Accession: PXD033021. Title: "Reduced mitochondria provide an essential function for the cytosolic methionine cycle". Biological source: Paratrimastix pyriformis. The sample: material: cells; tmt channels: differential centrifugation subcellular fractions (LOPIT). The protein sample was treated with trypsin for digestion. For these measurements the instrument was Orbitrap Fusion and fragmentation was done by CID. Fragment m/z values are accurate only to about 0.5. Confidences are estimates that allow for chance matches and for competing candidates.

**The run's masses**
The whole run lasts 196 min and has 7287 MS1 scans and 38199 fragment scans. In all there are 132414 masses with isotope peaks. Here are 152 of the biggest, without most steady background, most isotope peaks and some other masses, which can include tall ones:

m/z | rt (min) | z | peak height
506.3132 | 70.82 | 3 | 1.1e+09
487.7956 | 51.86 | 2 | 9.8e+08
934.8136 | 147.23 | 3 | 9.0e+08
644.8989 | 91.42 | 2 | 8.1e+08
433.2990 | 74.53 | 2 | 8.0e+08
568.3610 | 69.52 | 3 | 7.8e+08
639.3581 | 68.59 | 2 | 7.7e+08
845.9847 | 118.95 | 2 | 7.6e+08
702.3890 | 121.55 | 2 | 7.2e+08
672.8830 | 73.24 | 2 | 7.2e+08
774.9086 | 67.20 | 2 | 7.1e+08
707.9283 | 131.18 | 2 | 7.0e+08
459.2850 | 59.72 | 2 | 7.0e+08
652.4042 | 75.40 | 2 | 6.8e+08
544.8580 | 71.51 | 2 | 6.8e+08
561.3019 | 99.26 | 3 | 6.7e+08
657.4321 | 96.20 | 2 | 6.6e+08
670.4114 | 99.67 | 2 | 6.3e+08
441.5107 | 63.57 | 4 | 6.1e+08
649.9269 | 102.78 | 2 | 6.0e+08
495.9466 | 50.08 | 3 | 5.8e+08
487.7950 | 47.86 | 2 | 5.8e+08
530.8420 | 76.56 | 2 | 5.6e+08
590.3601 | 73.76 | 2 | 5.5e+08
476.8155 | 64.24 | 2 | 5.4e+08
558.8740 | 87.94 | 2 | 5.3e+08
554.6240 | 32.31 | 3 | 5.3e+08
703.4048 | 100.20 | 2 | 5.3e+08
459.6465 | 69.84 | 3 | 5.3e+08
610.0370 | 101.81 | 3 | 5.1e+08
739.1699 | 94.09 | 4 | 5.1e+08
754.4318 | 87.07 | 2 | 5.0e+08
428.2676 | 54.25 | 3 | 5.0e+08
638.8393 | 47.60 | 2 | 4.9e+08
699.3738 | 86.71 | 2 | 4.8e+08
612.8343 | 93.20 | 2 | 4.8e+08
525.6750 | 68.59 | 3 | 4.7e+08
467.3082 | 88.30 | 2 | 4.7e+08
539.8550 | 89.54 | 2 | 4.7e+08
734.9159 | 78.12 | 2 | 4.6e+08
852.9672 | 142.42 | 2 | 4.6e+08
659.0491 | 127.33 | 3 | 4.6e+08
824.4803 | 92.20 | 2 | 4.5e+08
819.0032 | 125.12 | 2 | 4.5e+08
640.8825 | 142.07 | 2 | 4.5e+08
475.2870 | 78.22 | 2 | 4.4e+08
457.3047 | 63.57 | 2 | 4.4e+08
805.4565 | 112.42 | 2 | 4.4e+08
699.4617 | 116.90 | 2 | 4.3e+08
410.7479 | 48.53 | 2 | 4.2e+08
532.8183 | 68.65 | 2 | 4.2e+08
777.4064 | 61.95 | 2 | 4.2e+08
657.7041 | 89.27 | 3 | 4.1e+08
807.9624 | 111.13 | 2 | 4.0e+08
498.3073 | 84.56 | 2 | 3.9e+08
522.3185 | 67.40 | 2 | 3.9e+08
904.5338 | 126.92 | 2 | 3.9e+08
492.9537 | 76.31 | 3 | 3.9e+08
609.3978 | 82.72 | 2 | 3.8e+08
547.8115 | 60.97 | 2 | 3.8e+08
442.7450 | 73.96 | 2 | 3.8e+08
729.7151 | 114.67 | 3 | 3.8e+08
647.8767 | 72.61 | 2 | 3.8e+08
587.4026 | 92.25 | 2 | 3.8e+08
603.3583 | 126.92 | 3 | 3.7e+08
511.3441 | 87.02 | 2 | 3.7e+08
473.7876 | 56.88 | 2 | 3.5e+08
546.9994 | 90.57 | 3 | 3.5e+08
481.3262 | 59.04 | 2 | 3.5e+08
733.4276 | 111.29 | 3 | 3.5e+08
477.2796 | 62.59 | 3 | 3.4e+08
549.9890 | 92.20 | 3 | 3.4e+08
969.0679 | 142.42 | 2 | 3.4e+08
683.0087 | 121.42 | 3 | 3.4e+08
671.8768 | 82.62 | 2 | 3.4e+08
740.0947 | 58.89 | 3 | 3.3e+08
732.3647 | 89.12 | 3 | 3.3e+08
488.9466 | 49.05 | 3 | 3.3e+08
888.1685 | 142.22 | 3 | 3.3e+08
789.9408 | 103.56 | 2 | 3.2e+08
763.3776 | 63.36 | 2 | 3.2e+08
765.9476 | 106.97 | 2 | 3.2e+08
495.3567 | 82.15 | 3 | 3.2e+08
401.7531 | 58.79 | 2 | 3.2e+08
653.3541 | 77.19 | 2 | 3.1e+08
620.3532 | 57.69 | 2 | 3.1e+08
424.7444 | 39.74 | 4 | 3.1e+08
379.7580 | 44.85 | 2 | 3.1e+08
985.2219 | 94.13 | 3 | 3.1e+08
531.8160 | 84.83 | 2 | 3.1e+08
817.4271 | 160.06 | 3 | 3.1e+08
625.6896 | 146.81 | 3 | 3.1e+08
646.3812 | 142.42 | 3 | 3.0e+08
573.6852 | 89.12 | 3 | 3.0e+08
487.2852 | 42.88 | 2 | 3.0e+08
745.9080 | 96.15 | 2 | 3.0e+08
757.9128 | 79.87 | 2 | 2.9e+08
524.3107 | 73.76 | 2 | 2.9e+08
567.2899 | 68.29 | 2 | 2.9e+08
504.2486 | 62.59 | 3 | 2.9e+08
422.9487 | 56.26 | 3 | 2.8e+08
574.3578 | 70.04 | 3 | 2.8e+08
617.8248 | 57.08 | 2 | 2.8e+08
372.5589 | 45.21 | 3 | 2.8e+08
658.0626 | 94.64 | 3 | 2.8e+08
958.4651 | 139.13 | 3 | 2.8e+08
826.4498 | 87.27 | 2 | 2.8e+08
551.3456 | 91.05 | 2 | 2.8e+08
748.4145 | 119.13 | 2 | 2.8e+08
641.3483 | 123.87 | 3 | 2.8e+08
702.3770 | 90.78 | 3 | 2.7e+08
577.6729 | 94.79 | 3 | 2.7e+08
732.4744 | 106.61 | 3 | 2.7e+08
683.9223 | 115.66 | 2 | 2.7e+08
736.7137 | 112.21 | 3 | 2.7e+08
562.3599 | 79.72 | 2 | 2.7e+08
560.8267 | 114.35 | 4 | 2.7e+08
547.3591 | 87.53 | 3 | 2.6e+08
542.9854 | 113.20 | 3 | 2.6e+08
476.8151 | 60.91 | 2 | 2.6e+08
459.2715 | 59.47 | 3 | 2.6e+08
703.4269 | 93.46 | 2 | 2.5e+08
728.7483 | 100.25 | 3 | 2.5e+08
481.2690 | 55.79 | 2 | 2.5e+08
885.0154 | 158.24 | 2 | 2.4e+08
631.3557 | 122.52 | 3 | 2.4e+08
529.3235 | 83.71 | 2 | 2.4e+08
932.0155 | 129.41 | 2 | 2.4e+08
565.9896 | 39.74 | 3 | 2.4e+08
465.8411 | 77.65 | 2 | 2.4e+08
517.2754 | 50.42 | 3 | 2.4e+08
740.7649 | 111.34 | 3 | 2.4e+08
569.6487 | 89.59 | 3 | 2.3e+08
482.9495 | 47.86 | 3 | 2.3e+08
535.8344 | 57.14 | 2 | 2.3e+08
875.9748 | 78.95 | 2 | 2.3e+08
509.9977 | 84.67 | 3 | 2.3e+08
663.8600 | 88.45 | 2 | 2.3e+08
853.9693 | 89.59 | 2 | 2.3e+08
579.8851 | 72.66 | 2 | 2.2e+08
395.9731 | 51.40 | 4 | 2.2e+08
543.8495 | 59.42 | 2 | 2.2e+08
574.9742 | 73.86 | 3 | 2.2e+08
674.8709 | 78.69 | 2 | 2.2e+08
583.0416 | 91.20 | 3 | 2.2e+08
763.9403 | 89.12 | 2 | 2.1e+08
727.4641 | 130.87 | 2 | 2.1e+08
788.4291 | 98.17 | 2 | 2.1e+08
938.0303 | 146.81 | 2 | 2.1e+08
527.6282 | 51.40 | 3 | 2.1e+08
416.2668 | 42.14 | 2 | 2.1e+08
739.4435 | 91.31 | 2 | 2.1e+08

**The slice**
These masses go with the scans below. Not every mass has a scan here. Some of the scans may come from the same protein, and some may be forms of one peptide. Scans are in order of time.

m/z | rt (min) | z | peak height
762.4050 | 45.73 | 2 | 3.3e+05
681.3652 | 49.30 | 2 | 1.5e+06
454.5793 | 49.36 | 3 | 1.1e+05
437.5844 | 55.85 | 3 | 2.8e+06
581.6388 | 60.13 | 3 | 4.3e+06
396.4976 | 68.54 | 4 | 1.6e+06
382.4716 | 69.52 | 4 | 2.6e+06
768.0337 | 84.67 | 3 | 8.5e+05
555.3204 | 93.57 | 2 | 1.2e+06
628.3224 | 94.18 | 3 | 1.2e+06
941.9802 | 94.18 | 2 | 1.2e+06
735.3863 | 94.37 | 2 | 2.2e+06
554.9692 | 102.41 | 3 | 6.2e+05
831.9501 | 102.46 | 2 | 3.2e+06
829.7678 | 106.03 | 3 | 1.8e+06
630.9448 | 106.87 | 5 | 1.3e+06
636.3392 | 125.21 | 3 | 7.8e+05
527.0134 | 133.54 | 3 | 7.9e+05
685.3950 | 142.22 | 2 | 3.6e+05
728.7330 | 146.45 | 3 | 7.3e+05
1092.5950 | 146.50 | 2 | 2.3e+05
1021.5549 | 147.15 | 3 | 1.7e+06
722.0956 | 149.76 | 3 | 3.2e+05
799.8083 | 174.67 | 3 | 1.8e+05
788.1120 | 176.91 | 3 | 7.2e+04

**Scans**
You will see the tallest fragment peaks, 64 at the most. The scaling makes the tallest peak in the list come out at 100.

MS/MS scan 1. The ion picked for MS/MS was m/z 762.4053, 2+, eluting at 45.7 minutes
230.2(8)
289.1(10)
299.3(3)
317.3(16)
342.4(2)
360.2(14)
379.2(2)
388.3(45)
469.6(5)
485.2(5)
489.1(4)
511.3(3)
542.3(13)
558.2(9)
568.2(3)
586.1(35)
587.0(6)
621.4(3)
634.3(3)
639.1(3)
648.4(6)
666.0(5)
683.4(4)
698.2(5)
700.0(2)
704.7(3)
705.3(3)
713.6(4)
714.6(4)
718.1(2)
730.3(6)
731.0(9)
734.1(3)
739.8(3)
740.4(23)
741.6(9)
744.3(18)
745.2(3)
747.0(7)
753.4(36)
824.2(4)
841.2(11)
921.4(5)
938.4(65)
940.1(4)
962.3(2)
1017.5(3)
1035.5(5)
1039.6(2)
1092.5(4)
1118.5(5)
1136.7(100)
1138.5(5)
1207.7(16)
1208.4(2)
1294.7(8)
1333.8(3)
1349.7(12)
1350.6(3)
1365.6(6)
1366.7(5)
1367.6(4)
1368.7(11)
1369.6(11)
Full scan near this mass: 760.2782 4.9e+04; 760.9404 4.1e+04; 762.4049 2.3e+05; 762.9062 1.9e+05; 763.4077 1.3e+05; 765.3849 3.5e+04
Annotated peaks: 489.1 is y5, 744.3 is y8, 841.2 is y9, 938.4 is y10, 1039.6 is y11, 1136.7 is y12, 1207.7 is y13, 317.3 is b1, 388.3 is b2, 485.2 is b3, 586.1 is b4, 683.4 is b5, 1035.5 is b9, 1092.5 is b10, 1349.7 is b13, 542.3 is y6-H2O, 921.4 is y10-NH3, 1118.5 is y12-H2O, 568.2 is b4-H2O, 1017.5 is b9-H2O, 289.1 is a1, 360.2 is a2, 558.2 is a4, 753.4 is precursor-H2O^2, 587.0 is b4 isotope, 745.2 is y8 isotope, 1350.6 is b13 isotope
Best candidate: (tmt)-SAPTPPPSAGGAER (prob. 0.99)

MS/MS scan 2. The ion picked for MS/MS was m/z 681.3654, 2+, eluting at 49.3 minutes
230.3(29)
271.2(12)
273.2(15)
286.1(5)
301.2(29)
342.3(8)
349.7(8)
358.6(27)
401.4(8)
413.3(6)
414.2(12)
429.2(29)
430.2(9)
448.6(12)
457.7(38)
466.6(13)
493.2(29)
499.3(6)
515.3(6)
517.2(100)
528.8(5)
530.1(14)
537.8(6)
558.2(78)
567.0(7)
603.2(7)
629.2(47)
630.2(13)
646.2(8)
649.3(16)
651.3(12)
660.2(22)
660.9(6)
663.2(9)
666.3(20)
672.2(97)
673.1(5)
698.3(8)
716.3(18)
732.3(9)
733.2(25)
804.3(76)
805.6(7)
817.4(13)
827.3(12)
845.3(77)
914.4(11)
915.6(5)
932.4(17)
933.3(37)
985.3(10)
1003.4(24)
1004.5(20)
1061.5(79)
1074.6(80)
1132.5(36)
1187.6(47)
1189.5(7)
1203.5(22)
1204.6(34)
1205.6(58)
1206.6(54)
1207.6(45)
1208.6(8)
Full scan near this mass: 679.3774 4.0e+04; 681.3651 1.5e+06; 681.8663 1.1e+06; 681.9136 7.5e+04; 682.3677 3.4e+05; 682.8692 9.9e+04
Annotated peaks: 430.2 is y4, 517.2 is y5, 646.2 is y6, 733.2 is y7, 804.3 is y8, 933.3 is y9, 1061.5 is y11, 301.2 is b1, 429.2 is b3, 558.2 is b4, 629.2 is b5, 845.3 is b7, 932.4 is b8, 1003.4 is b9, 1074.6 is b10, 1187.6 is b11, 271.2 is y2-NH3, 413.3 is y4-NH3, 499.3 is y5-H2O, 698.3 is b6-H2O, 827.3 is b7-H2O, 914.4 is b8-H2O, 985.3 is b9-H2O, 273.2 is a1, 817.4 is a7, 716.3 is b6 or y7-NH3, 672.2 is precursor-H2O^2, 630.2 is b5 isotope
Best candidate: (tmt)-AGAEASESAALR (prob. 0.99)

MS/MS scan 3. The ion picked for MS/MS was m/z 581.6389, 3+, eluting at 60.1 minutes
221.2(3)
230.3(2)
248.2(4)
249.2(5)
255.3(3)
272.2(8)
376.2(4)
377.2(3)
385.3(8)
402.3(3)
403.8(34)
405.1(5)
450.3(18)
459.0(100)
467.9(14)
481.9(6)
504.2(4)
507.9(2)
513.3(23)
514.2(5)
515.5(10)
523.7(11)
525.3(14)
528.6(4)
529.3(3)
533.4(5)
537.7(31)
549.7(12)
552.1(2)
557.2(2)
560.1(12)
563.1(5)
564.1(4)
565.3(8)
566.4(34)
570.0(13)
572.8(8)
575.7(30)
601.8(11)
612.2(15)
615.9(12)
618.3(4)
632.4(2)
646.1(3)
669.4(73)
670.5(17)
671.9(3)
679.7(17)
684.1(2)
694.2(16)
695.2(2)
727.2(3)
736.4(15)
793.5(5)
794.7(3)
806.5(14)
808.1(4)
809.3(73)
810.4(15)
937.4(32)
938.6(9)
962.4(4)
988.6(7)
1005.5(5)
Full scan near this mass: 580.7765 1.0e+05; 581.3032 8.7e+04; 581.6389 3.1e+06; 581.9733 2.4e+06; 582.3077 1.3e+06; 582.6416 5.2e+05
Annotated peaks: 272.2 is y2, 385.3 is y3, 513.3 is y4, 612.2 is y5, 669.4 is y6, 806.5 is y7, 403.8 is y7^2, 467.9 is y8^2, 525.3 is y9^2, 402.3 is b2, 565.3 is b3, 694.2 is b4, 809.3 is b5, 937.4 is b6, 537.7 is b7^2, 566.4 is b8^2, 615.9 is b9^2, 679.7 is b10^2, 736.4 is b11^2, 575.7 is precursor-H2O^3, 514.2 is y4 isotope, 670.5 is y6 isotope, 695.2 is b4 isotope, 810.4 is b5 isotope, 938.6 is b6 isotope
Best candidate: (tmt)-ATYEDQHGVQLPR (prob. 0.99)

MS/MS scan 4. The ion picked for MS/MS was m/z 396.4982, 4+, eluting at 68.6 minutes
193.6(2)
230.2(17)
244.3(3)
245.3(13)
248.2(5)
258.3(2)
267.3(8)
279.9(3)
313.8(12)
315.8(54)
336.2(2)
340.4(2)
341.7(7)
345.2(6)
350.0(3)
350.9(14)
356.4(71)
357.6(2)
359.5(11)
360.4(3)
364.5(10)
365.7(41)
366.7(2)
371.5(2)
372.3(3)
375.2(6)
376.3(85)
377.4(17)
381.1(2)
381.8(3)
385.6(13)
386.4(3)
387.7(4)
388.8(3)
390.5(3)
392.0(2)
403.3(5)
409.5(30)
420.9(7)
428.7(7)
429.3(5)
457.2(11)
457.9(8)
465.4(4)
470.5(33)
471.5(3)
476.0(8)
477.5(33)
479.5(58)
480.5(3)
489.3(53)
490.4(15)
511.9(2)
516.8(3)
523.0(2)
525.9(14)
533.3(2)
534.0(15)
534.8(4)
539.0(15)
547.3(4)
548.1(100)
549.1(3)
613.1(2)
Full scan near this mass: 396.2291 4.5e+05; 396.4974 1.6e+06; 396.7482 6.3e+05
Annotated peaks: 376.3 is y1, 489.3 is y2, 245.3 is y2^2, 313.8 is y3^2, 364.5 is y4^2, 477.5 is y6^2, 315.8 is b3^2, 479.5 is b6^2, 548.1 is b7^2, 365.7 is b7^3, 525.9 is y7-H2O^2, 470.5 is b6-H2O^2, 539.0 is b7-H2O^2, 377.4 is y1 isotope, 490.4 is y2 isotope
Best candidate: (tmt)-REDILTHLK(tmt) (prob. 0.99)

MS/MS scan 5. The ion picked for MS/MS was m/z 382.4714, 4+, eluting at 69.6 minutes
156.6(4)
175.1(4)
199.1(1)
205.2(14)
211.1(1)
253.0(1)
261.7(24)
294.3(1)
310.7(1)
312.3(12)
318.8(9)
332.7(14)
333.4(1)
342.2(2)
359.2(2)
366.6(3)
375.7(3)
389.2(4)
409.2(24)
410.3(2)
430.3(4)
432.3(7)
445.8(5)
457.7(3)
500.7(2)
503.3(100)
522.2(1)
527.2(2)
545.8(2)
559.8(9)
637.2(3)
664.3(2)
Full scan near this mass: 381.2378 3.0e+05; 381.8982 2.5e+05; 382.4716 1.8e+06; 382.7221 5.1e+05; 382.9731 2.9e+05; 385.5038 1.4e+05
Annotated peaks: 175.1 is y1, 312.3 is y2, 156.6 is y2^2, 409.2 is y3, 205.2 is y3^2, 261.7 is y4^2, 637.2 is y5, 375.7 is y6^2, 432.3 is y7^2, 500.7 is y8^2, 430.3 is b2, 527.2 is b3, 332.7 is b4^2, 389.2 is b5^2, 445.8 is b6^2, 503.3 is b7^2, 559.8 is b8^2, 410.3 is y3 isotope
Best candidate: (tmt)-EAPHLLDLPHR (prob. 0.99)

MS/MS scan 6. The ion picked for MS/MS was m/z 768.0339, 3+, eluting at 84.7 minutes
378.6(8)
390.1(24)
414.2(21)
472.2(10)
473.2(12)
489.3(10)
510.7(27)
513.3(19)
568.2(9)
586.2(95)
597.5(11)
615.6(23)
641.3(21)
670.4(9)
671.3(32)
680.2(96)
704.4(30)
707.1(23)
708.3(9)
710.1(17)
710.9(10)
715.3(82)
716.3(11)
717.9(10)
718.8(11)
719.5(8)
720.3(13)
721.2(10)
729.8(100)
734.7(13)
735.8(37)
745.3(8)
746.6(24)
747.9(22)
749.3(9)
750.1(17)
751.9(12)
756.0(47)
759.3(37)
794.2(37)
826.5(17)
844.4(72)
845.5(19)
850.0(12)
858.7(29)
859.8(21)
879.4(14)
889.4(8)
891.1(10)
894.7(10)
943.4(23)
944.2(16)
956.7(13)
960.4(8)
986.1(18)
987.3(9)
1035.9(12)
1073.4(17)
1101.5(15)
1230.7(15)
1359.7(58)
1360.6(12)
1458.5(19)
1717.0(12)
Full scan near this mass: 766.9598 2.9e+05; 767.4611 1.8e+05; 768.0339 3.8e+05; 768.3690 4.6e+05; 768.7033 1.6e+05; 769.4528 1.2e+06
Annotated peaks: 390.1 is y4, 489.3 is y5, 586.2 is y6, 715.3 is y7, 844.4 is y8, 943.4 is y9, 414.2 is b2, 513.3 is b3, 641.3 is b4, 1101.5 is b8, 615.6 is b9^2, 1359.7 is b10, 680.2 is b10^2, 1458.5 is b11, 729.8 is b11^2, 794.2 is b12^2, 858.7 is b13^2, 1035.9 is b17^2, 568.2 is y6-H2O, 826.5 is y8-H2O, 671.3 is b10-H2O^2, 850.0 is b13-H2O^2, 472.2 is y9^2 or y5-NH3, 845.5 is y8 isotope, 1360.6 is b10 isotope
Best candidate: (tmt)-AIVQDDDDEEVEEPVGTGR (prob. 0.99)

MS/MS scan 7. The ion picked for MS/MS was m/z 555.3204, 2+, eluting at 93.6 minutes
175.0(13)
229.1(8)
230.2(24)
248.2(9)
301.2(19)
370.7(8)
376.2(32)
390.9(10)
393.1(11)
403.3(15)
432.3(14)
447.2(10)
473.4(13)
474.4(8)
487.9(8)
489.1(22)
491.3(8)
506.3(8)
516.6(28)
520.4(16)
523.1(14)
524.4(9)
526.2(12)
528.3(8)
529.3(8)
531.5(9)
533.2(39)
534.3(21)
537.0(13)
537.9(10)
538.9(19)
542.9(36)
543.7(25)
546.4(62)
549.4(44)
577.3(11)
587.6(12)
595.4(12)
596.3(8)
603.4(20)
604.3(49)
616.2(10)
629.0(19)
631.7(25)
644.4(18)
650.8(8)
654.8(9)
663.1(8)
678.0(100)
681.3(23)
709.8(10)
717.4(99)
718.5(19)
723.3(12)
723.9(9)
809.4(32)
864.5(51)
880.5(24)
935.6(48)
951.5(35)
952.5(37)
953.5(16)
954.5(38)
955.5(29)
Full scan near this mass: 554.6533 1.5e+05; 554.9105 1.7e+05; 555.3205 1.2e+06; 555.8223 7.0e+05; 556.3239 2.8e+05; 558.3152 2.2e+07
Annotated peaks: 175.0 is y1, 393.1 is y3, 506.3 is y4, 577.3 is y5, 809.4 is y7, 301.2 is b1, 432.3 is b2, 533.2 is b3, 604.3 is b4, 717.4 is b5, 864.5 is b6, 935.6 is b7, 229.1 is y2-NH3, 546.4 is precursor-H2O^2, 718.5 is b5 isotope
Best candidate: (tmt)-AMTALFAR (prob. 0.99)

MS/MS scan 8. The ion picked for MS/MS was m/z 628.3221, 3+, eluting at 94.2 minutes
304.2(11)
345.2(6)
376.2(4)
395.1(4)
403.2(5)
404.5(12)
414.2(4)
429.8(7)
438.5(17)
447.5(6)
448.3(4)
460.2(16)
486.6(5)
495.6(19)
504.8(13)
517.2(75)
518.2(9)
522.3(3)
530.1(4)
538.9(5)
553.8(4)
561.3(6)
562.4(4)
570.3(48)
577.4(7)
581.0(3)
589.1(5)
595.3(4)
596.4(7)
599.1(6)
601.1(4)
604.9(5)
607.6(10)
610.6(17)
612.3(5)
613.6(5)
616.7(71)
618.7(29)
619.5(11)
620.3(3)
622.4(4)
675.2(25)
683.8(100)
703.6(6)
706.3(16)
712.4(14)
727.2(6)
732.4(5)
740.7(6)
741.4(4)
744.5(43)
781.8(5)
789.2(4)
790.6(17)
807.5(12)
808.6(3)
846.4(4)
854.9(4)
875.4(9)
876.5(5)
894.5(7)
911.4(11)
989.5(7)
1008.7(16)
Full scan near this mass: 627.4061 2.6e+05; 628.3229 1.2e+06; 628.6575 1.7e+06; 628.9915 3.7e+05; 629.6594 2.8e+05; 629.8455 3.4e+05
Annotated peaks: 304.2 is y2, 403.2 is y3, 460.2 is y4, 517.2 is y5, 744.5 is y7, 875.4 is y8, 438.5 is y8^2, 989.5 is y9, 538.9 is y10^2, 414.2 is b2, 577.4 is b3, 706.3 is b4, 807.5 is b5, 404.5 is b5^2, 894.5 is b6, 1008.7 is b7, 504.8 is b7^2, 570.3 is b8^2, 683.8 is b10^2, 712.4 is b11^2, 790.6 is b13^2, 612.3 is y6-H2O, 495.6 is y9^2 or b7-H2O^2, 518.2 is y5 isotope, 808.6 is b5 isotope
Best candidate: (tmt)-ALYETSNMNLGGVER (prob. 0.99)

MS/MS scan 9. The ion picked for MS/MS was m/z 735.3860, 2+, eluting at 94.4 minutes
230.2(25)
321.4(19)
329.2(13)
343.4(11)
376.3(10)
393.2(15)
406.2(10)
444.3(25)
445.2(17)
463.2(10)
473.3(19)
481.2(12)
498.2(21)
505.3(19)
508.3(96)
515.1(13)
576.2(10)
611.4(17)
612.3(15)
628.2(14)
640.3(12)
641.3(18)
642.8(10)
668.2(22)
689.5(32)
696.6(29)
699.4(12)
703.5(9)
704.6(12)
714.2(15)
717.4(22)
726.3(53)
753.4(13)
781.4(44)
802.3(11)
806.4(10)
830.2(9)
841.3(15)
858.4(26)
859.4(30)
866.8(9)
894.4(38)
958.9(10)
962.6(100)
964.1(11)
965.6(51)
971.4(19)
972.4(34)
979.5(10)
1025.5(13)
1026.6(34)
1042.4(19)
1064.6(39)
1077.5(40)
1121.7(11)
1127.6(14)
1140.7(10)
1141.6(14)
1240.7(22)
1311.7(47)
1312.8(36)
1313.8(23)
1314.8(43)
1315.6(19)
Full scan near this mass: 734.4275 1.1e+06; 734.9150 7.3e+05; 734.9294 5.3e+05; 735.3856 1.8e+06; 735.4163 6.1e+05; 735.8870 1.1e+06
Annotated peaks: 406.2 is y4, 505.3 is y5, 576.2 is y6, 689.5 is y7, 802.3 is y8, 962.6 is y9, 1077.5 is y10, 393.2 is b1, 508.3 is b2, 668.2 is b3, 781.4 is b4, 894.4 is b5, 965.6 is b6, 1064.6 is b7, 1121.7 is b8, 640.3 is a3, 753.4 is a4, 726.3 is precursor-H2O^2
Best candidate: (tmt)-YDC(cam)ILAVGSSR (prob. 0.99)

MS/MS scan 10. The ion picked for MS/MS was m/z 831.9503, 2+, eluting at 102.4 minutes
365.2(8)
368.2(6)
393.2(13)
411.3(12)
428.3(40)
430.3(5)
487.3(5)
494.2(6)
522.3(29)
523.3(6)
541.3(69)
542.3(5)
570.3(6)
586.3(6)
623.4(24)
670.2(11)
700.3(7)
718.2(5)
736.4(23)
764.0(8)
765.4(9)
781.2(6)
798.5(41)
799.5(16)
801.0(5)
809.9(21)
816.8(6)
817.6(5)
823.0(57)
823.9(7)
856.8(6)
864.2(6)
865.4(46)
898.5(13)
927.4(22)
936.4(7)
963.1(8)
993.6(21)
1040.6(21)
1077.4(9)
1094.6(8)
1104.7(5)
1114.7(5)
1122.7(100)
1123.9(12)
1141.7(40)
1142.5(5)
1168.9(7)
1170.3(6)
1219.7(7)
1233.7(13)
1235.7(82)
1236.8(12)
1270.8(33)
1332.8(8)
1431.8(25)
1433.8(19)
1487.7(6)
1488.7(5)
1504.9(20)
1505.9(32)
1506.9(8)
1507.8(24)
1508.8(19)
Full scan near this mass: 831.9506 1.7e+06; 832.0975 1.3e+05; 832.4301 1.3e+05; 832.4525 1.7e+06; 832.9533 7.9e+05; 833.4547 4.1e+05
Annotated peaks: 428.3 is y4, 541.3 is y5, 670.2 is y6, 798.5 is y7, 927.4 is y8, 1040.6 is y9, 1141.7 is y10, 1270.8 is y11, 393.2 is b1, 522.3 is b2, 623.4 is b3, 736.4 is b4, 865.4 is b5, 993.6 is b6, 1122.7 is b7, 1235.7 is b8, 1332.8 is b9, 1431.8 is b10, 411.3 is y4-NH3, 1104.7 is b7-H2O, 365.2 is a1, 494.2 is a2, 1094.6 is a7, 823.0 is precursor-H2O^2, 542.3 is y5 isotope, 799.5 is y7 isotope, 1142.5 is y10 isotope, 1236.8 is b8 isotope
Best candidate: (tmt)-YETLEQEIPVGR (prob. 0.99)

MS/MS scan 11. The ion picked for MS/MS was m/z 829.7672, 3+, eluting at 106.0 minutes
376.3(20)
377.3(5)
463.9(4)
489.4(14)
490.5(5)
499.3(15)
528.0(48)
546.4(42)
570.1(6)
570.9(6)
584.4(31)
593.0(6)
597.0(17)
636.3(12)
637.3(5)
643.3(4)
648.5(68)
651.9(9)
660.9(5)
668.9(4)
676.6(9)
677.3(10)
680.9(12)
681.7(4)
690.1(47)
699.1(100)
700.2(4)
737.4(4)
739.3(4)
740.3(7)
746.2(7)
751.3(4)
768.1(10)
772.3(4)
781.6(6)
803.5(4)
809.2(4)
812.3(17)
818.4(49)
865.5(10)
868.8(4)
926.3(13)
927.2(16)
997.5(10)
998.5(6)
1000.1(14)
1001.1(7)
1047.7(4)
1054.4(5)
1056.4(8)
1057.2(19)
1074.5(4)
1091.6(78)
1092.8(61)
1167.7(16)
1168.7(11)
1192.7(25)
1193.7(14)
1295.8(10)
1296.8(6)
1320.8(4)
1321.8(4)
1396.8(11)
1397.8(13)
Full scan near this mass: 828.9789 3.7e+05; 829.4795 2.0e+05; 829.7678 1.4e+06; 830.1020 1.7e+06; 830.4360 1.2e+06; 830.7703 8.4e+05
Annotated peaks: 376.3 is y1, 489.4 is y2, 636.3 is y3, 865.5 is y5, 1091.6 is y7, 546.4 is y7^2, 1192.7 is y8, 597.0 is y8^2, 1320.8 is y9, 660.9 is y9^2, 746.2 is y11^2, 781.6 is y12^2, 740.3 is b6, 463.9 is b7^2, 997.5 is b8, 499.3 is b8^2, 1054.4 is b9, 528.0 is b9^2, 1167.7 is b10, 584.4 is b10^2, 1295.8 is b11, 648.5 is b11^2, 1396.8 is b12, 699.1 is b12^2, 812.3 is b14^2, 1000.1 is b17^2, 1074.5 is y7-NH3, 651.9 is y9-H2O^2, 690.1 is b12-H2O^2, 1047.7 is b18-H2O^2, 926.3 is b16^2 or b7, 377.3 is y1 isotope, 490.5 is y2 isotope, 637.3 is y3 isotope, 998.5 is b8 isotope, 1092.8 is y7 isotope, 1168.7 is b10 isotope, 1193.7 is y8 isotope, 1296.8 is b11 isotope, 1321.8 is y9 isotope
Best candidate: (tmt)-HMGGGAWAGLQTPENDFIK(tmt) (prob. 0.99)

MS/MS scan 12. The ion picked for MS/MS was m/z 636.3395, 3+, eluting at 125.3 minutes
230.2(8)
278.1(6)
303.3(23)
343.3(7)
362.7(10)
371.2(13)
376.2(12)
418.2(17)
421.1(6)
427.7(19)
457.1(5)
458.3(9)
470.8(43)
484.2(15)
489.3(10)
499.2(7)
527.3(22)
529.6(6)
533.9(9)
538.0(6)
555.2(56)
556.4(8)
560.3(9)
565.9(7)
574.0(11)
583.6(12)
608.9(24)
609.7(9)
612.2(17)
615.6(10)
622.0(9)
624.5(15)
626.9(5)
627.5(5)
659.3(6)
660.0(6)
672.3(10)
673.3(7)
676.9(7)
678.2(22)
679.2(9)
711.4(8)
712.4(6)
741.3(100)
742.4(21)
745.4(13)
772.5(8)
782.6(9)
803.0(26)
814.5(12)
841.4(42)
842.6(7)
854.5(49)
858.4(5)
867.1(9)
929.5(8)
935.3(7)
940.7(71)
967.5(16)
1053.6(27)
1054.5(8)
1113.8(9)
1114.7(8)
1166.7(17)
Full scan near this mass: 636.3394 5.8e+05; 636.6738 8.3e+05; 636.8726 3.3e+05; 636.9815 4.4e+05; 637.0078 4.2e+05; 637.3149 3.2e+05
Annotated peaks: 303.3 is y3, 418.2 is y4, 555.2 is y5, 278.1 is y5^2, 741.3 is y6, 371.2 is y6^2, 854.5 is y7, 427.7 is y7^2, 967.5 is y8, 484.2 is y8^2, 533.9 is y9^2, 615.6 is y10^2, 678.2 is b4, 841.4 is b5, 940.7 is b6, 470.8 is b6^2, 1053.6 is b7, 527.3 is b7^2, 1166.7 is b8, 676.9 is b9^2, 745.4 is b10^2, 803.0 is b11^2, 867.1 is b13^2, 556.4 is y5 isotope, 679.2 is b4 isotope, 742.4 is y6 isotope, 1054.5 is b7 isotope
Best candidate: (tmt)-DYIGYVLLWHDGAR (prob. 0.99)

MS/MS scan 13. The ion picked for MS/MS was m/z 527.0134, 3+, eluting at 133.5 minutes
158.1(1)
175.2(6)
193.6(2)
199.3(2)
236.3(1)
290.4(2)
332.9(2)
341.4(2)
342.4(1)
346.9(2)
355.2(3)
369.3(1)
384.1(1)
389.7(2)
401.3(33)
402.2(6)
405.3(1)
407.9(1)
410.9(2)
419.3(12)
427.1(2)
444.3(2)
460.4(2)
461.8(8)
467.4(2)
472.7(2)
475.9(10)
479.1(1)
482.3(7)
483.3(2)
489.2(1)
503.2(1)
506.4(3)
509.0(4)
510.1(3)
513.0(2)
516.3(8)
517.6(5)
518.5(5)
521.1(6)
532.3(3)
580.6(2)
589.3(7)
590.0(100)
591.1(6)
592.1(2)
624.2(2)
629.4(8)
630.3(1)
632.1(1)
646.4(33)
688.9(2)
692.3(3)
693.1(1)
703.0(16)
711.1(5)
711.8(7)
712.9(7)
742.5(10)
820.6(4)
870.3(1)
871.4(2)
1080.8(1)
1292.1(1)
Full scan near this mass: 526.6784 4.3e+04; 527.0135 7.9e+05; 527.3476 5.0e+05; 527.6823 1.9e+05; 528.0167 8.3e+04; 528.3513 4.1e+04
Annotated peaks: 175.2 is y1, 401.3 is y3, 516.3 is y4, 629.4 is y5, 742.5 is y6, 193.6 is b1^2, 355.2 is b4^2, 419.3 is b5^2, 475.9 is b6^2, 590.0 is b8^2, 646.4 is b9^2, 703.0 is b10^2, 482.3 is b2-NH3, 820.6 is b5-NH3, 521.1 is precursor-H2O^3, 402.2 is y3 isotope, 483.3 is b2-NH3 isotope, 630.3 is y5 isotope
Best candidate: (tmt)-RLPLQLIDLLR (prob. 0.99)

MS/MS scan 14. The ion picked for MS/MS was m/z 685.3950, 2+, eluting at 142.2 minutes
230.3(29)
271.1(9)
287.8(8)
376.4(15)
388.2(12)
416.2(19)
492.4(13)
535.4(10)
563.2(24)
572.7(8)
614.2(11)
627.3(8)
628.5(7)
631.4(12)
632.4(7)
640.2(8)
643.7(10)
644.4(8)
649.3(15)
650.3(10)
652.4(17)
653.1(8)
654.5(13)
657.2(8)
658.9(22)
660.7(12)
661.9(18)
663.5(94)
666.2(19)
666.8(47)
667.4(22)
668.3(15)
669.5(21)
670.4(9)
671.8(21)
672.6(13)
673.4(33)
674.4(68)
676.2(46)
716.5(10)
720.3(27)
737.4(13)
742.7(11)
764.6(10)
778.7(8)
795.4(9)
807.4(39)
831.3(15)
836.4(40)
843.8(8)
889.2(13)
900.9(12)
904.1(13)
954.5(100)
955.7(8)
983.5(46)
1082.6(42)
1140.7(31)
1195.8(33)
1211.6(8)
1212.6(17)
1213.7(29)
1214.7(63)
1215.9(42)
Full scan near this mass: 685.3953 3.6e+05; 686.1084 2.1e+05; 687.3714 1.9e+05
Annotated peaks: 807.4 is y7, 954.5 is y8, 416.2 is b1, 563.2 is b2, 650.3 is b3, 737.4 is b4, 836.4 is b5, 983.5 is b6, 1082.6 is b7, 271.1 is y2-NH3, 388.2 is a1, 720.3 is y6 or b4-NH3, 676.2 is precursor-H2O^2, 955.7 is y8 isotope
Best candidate: (tmt)-WFSSVFVLR (prob. 0.98)

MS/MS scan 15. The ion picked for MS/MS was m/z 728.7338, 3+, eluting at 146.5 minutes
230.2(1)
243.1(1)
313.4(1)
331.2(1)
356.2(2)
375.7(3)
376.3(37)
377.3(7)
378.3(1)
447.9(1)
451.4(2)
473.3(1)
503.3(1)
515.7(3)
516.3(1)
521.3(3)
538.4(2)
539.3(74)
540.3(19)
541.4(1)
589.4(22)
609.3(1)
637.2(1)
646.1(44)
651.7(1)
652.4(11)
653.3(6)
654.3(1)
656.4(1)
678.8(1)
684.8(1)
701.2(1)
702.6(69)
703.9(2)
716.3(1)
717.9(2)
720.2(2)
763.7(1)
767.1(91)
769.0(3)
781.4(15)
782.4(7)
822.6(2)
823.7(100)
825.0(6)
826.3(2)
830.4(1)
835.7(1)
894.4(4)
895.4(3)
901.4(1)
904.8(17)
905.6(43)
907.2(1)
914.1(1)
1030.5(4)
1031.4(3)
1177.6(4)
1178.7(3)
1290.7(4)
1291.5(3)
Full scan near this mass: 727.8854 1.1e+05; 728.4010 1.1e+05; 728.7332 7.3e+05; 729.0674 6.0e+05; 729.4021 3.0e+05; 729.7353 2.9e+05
Annotated peaks: 376.3 is y1, 539.3 is y2, 652.4 is y3, 781.4 is y4, 901.4 is b7, 1030.5 is b8, 515.7 is b8^2, 1177.6 is b9, 589.4 is b9^2, 1290.7 is b10, 646.1 is b10^2, 702.6 is b11^2, 767.1 is b12^2, 823.7 is b13^2, 904.8 is b14^2, 521.3 is y2-H2O, 377.3 is y1 isotope, 540.3 is y2 isotope, 653.3 is y3 isotope, 782.4 is y4 isotope, 1031.4 is b8 isotope, 1178.7 is b9 isotope, 1291.5 is b10 isotope
Best candidate: (tmt)-TPADTDAEFLIELYK(tmt) (prob. 0.99)

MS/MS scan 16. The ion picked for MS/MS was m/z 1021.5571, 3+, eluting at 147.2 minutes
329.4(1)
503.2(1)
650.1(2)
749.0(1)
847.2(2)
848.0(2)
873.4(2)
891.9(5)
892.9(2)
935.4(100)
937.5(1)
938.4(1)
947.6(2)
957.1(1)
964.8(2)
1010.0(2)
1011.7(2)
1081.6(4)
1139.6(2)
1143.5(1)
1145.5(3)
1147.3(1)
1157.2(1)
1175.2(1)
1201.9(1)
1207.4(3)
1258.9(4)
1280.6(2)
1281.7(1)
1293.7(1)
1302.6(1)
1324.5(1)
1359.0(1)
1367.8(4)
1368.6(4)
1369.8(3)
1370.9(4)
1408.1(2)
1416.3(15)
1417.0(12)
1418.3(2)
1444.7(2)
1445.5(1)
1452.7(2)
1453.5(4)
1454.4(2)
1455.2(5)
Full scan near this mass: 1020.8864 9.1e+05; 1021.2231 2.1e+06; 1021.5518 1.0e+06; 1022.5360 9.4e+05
Annotated peaks: 1368.6 is y12, 848.0 is y15^2, 891.9 is y16^2, 1369.8 is y12 isotope
Best candidate: (tmt)-VSSFVQSSVESGLRPQLEQILSLDGR as its M+2 isotope (prob. 0.45) or (tmt)-VSSFVQ(deam)SSVESGLRPQLEQILSLDGR as its M+1 isotope (prob. 0.35)
The 1 Da shift has two readings: isotope or deamidation.

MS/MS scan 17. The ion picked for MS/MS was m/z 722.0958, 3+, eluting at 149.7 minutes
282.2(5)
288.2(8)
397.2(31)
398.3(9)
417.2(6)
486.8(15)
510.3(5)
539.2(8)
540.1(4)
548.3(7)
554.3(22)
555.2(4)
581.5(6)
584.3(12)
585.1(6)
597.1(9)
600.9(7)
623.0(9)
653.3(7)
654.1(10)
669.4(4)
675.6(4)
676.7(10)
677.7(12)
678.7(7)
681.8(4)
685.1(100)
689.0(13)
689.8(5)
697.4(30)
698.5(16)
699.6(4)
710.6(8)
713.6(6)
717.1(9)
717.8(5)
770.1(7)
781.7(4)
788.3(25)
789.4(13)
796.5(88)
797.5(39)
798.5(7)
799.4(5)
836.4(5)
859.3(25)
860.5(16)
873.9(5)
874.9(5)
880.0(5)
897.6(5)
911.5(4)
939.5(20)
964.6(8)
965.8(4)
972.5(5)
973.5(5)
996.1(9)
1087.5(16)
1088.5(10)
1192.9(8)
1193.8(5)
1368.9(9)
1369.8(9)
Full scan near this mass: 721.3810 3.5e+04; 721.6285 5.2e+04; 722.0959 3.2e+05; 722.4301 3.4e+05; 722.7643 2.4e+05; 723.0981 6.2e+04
Annotated peaks: 288.2 is y2, 417.2 is y3, 554.3 is y4, 788.3 is y6, 859.3 is y7, 972.5 is y8, 486.8 is y8^2, 1087.5 is y9, 600.9 is y10^2, 685.1 is y12^2, 911.5 is y17^2, 584.3 is b4, 697.4 is b5, 796.5 is b6, 964.6 is b8, 539.2 is b9^2, 597.1 is b10^2, 653.3 is b11^2, 689.0 is b12^2, 939.5 is b16^2, 669.4 is a5, 555.2 is y4 isotope, 585.1 is b4 isotope, 698.5 is b5 isotope, 789.4 is y6 isotope, 797.5 is b6 isotope, 860.5 is y7 isotope, 965.8 is b8 isotope, 1088.5 is y9 isotope
Best candidate: (tmt)-LLAGLVPAIDLAAYHELR (prob. 0.99)

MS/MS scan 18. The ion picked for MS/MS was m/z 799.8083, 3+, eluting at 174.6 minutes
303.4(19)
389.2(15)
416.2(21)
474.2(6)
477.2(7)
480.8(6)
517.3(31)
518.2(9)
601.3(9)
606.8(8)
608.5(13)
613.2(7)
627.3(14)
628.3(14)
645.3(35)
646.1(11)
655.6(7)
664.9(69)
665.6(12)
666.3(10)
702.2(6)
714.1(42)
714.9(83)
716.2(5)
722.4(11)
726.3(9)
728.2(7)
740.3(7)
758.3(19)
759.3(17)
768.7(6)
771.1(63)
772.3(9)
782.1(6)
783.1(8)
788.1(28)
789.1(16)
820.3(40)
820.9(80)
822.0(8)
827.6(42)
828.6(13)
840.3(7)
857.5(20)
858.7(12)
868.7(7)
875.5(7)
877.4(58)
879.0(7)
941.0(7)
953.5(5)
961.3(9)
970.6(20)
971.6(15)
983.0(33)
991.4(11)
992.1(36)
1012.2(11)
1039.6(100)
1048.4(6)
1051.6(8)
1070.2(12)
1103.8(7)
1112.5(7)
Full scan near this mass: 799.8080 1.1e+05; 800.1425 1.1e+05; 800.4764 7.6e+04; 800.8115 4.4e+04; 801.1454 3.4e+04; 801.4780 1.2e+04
Annotated peaks: 303.4 is y2, 416.2 is y3, 517.3 is y4, 645.3 is y5, 758.3 is y6, 857.5 is y7, 970.6 is y8, 613.2 is b5, 726.3 is b6, 827.6 is b7, 608.5 is b10^2, 664.9 is b11^2, 714.1 is b12^2, 771.1 is b13^2, 820.9 is b14^2, 877.4 is b15^2, 941.0 is b16^2, 992.1 is b17^2, 627.3 is y5-H2O, 740.3 is y6-H2O, 953.5 is y8-NH3, 1051.6 is y9-H2O, 518.2 is y4 isotope, 646.1 is y5 isotope, 828.6 is b7 isotope, 971.6 is y8 isotope
Best candidate: (tmt)-SAGPALTPYQIVLVLQTLQR (prob. 0.99)

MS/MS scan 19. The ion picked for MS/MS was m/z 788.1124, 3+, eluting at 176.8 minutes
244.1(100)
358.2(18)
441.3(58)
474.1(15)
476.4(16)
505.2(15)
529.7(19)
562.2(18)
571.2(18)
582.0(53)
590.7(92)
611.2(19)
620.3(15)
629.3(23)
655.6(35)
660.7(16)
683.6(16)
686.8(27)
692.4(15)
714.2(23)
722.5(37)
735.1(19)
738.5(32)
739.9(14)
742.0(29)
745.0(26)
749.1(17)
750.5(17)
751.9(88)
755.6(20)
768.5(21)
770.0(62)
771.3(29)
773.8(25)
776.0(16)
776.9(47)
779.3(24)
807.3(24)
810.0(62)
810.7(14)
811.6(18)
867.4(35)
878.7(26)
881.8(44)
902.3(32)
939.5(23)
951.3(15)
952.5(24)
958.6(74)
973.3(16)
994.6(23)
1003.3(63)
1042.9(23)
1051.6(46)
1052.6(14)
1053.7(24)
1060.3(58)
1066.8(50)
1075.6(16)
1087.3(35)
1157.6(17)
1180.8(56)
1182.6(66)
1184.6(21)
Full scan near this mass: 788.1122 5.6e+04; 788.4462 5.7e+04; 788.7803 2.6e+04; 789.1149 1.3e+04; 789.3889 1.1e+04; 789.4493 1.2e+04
Annotated peaks: 244.1 is y2, 358.2 is y3, 629.3 is y6, 1182.6 is y11, 655.6 is b4, 768.5 is b5, 881.8 is b6, 1066.8 is b8, 1180.8 is b9, 810.0 is b13^2, 867.4 is b14^2, 1003.3 is b17^2, 1060.3 is b18^2, 939.5 is y9-NH3, 750.5 is b5-H2O, 902.3 is b15-H2O^2, 958.6 is b16-H2O^2
Best candidate: (tmt)-ALQLLLANNPELVDSLANPQ (prob. 0.90)

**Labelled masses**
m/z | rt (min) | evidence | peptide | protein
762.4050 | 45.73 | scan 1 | (tmt)-SAPTPPPSAGGAER | CRE-RME-8 protein (A0ABQ8UXX0)
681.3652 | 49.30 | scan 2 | (tmt)-AGAEASESAALR | Armadillo-type fold (A0ABQ8UIE4)
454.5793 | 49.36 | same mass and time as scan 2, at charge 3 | (tmt)-AGAEASESAALR | Armadillo-type fold (A0ABQ8UIE4)
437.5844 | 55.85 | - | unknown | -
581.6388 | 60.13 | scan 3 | (tmt)-ATYEDQHGVQLPR | CRE-RME-8 protein (A0ABQ8UXX0)
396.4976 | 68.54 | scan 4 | (tmt)-REDILTHLK(tmt) | CRE-RME-8 protein (A0ABQ8UXX0)
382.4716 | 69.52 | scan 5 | (tmt)-EAPHLLDLPHR | Armadillo-type fold (A0ABQ8UIE4)
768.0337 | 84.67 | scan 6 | (tmt)-AIVQDDDDEEVEEPVGTGR | Armadillo-type fold (A0ABQ8UIE4)
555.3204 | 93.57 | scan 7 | (tmt)-AMTALFAR | CRE-RME-8 protein (A0ABQ8UXX0)
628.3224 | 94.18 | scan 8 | (tmt)-ALYETSNMNLGGVER | CRE-RME-8 protein (A0ABQ8UXX0)
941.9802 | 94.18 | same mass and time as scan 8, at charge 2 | (tmt)-ALYETSNMNLGGVER | CRE-RME-8 protein (A0ABQ8UXX0)
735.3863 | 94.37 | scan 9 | (tmt)-YDC(cam)ILAVGSSR | CRE-RME-8 protein (A0ABQ8UXX0)
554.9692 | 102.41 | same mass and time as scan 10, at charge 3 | (tmt)-YETLEQEIPVGR | CRE-RME-8 protein (A0ABQ8UXX0)
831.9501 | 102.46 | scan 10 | (tmt)-YETLEQEIPVGR | CRE-RME-8 protein (A0ABQ8UXX0)
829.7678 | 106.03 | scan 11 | (tmt)-HMGGGAWAGLQTPENDFIK(tmt) | CRE-RME-8 protein (A0ABQ8UXX0)
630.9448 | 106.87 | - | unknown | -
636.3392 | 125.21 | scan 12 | (tmt)-DYIGYVLLWHDGAR | CRE-RME-8 protein (A0ABQ8UXX0)
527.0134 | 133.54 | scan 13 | (tmt)-RLPLQLIDLLR | CRE-RME-8 protein (A0ABQ8UXX0)
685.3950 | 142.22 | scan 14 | (tmt)-WFSSVFVLR | Armadillo-type fold (A0ABQ8UIE4)
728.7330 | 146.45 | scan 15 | (tmt)-TPADTDAEFLIELYK(tmt) | Armadillo-type fold (A0ABQ8UIE4)
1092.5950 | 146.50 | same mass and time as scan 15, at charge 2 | (tmt)-TPADTDAEFLIELYK(tmt) | Armadillo-type fold (A0ABQ8UIE4)
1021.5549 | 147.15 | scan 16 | (tmt)-VSSFVQSSVESGLRPQLEQILSLDGR as its M+2 isotope (only a guess) | CRE-RME-8 protein (A0ABQ8UXX0), if the peptide is right
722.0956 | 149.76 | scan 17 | (tmt)-LLAGLVPAIDLAAYHELR | Armadillo-type fold (A0ABQ8UIE4)
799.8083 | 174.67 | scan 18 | (tmt)-SAGPALTPYQIVLVLQTLQR | CRE-RME-8 protein (A0ABQ8UXX0)
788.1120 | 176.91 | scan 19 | (tmt)-ALQLLLANNPELVDSLANPQ | CRE-RME-8 protein (A0ABQ8UXX0)

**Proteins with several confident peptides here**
- Scans 1, 3, 4, 7, 8, 9, 10, 11, 12, 13, 18 and 19: 12 peptides of CRE-RME-8 protein (PAPYR_609, A0ABQ8UXX0). These scans cover residues 77-98, 111-121, 386-416, 703-716, 753-764, 914-927, 1252-1259, 1278-1292, 1489-1507 and 2059-2078 of its 2511 residues. Scan 16 may belong here too.
- Scans 2, 5, 6, 14, 15 and 17: 6 peptides of Armadillo-type fold (PAPYR_6159, A0ABQ8UIE4). These scans cover residues 96-114, 298-306, 662-679, 1085-1095, 1358-1372 and 1595-1606 of its 1738 residues.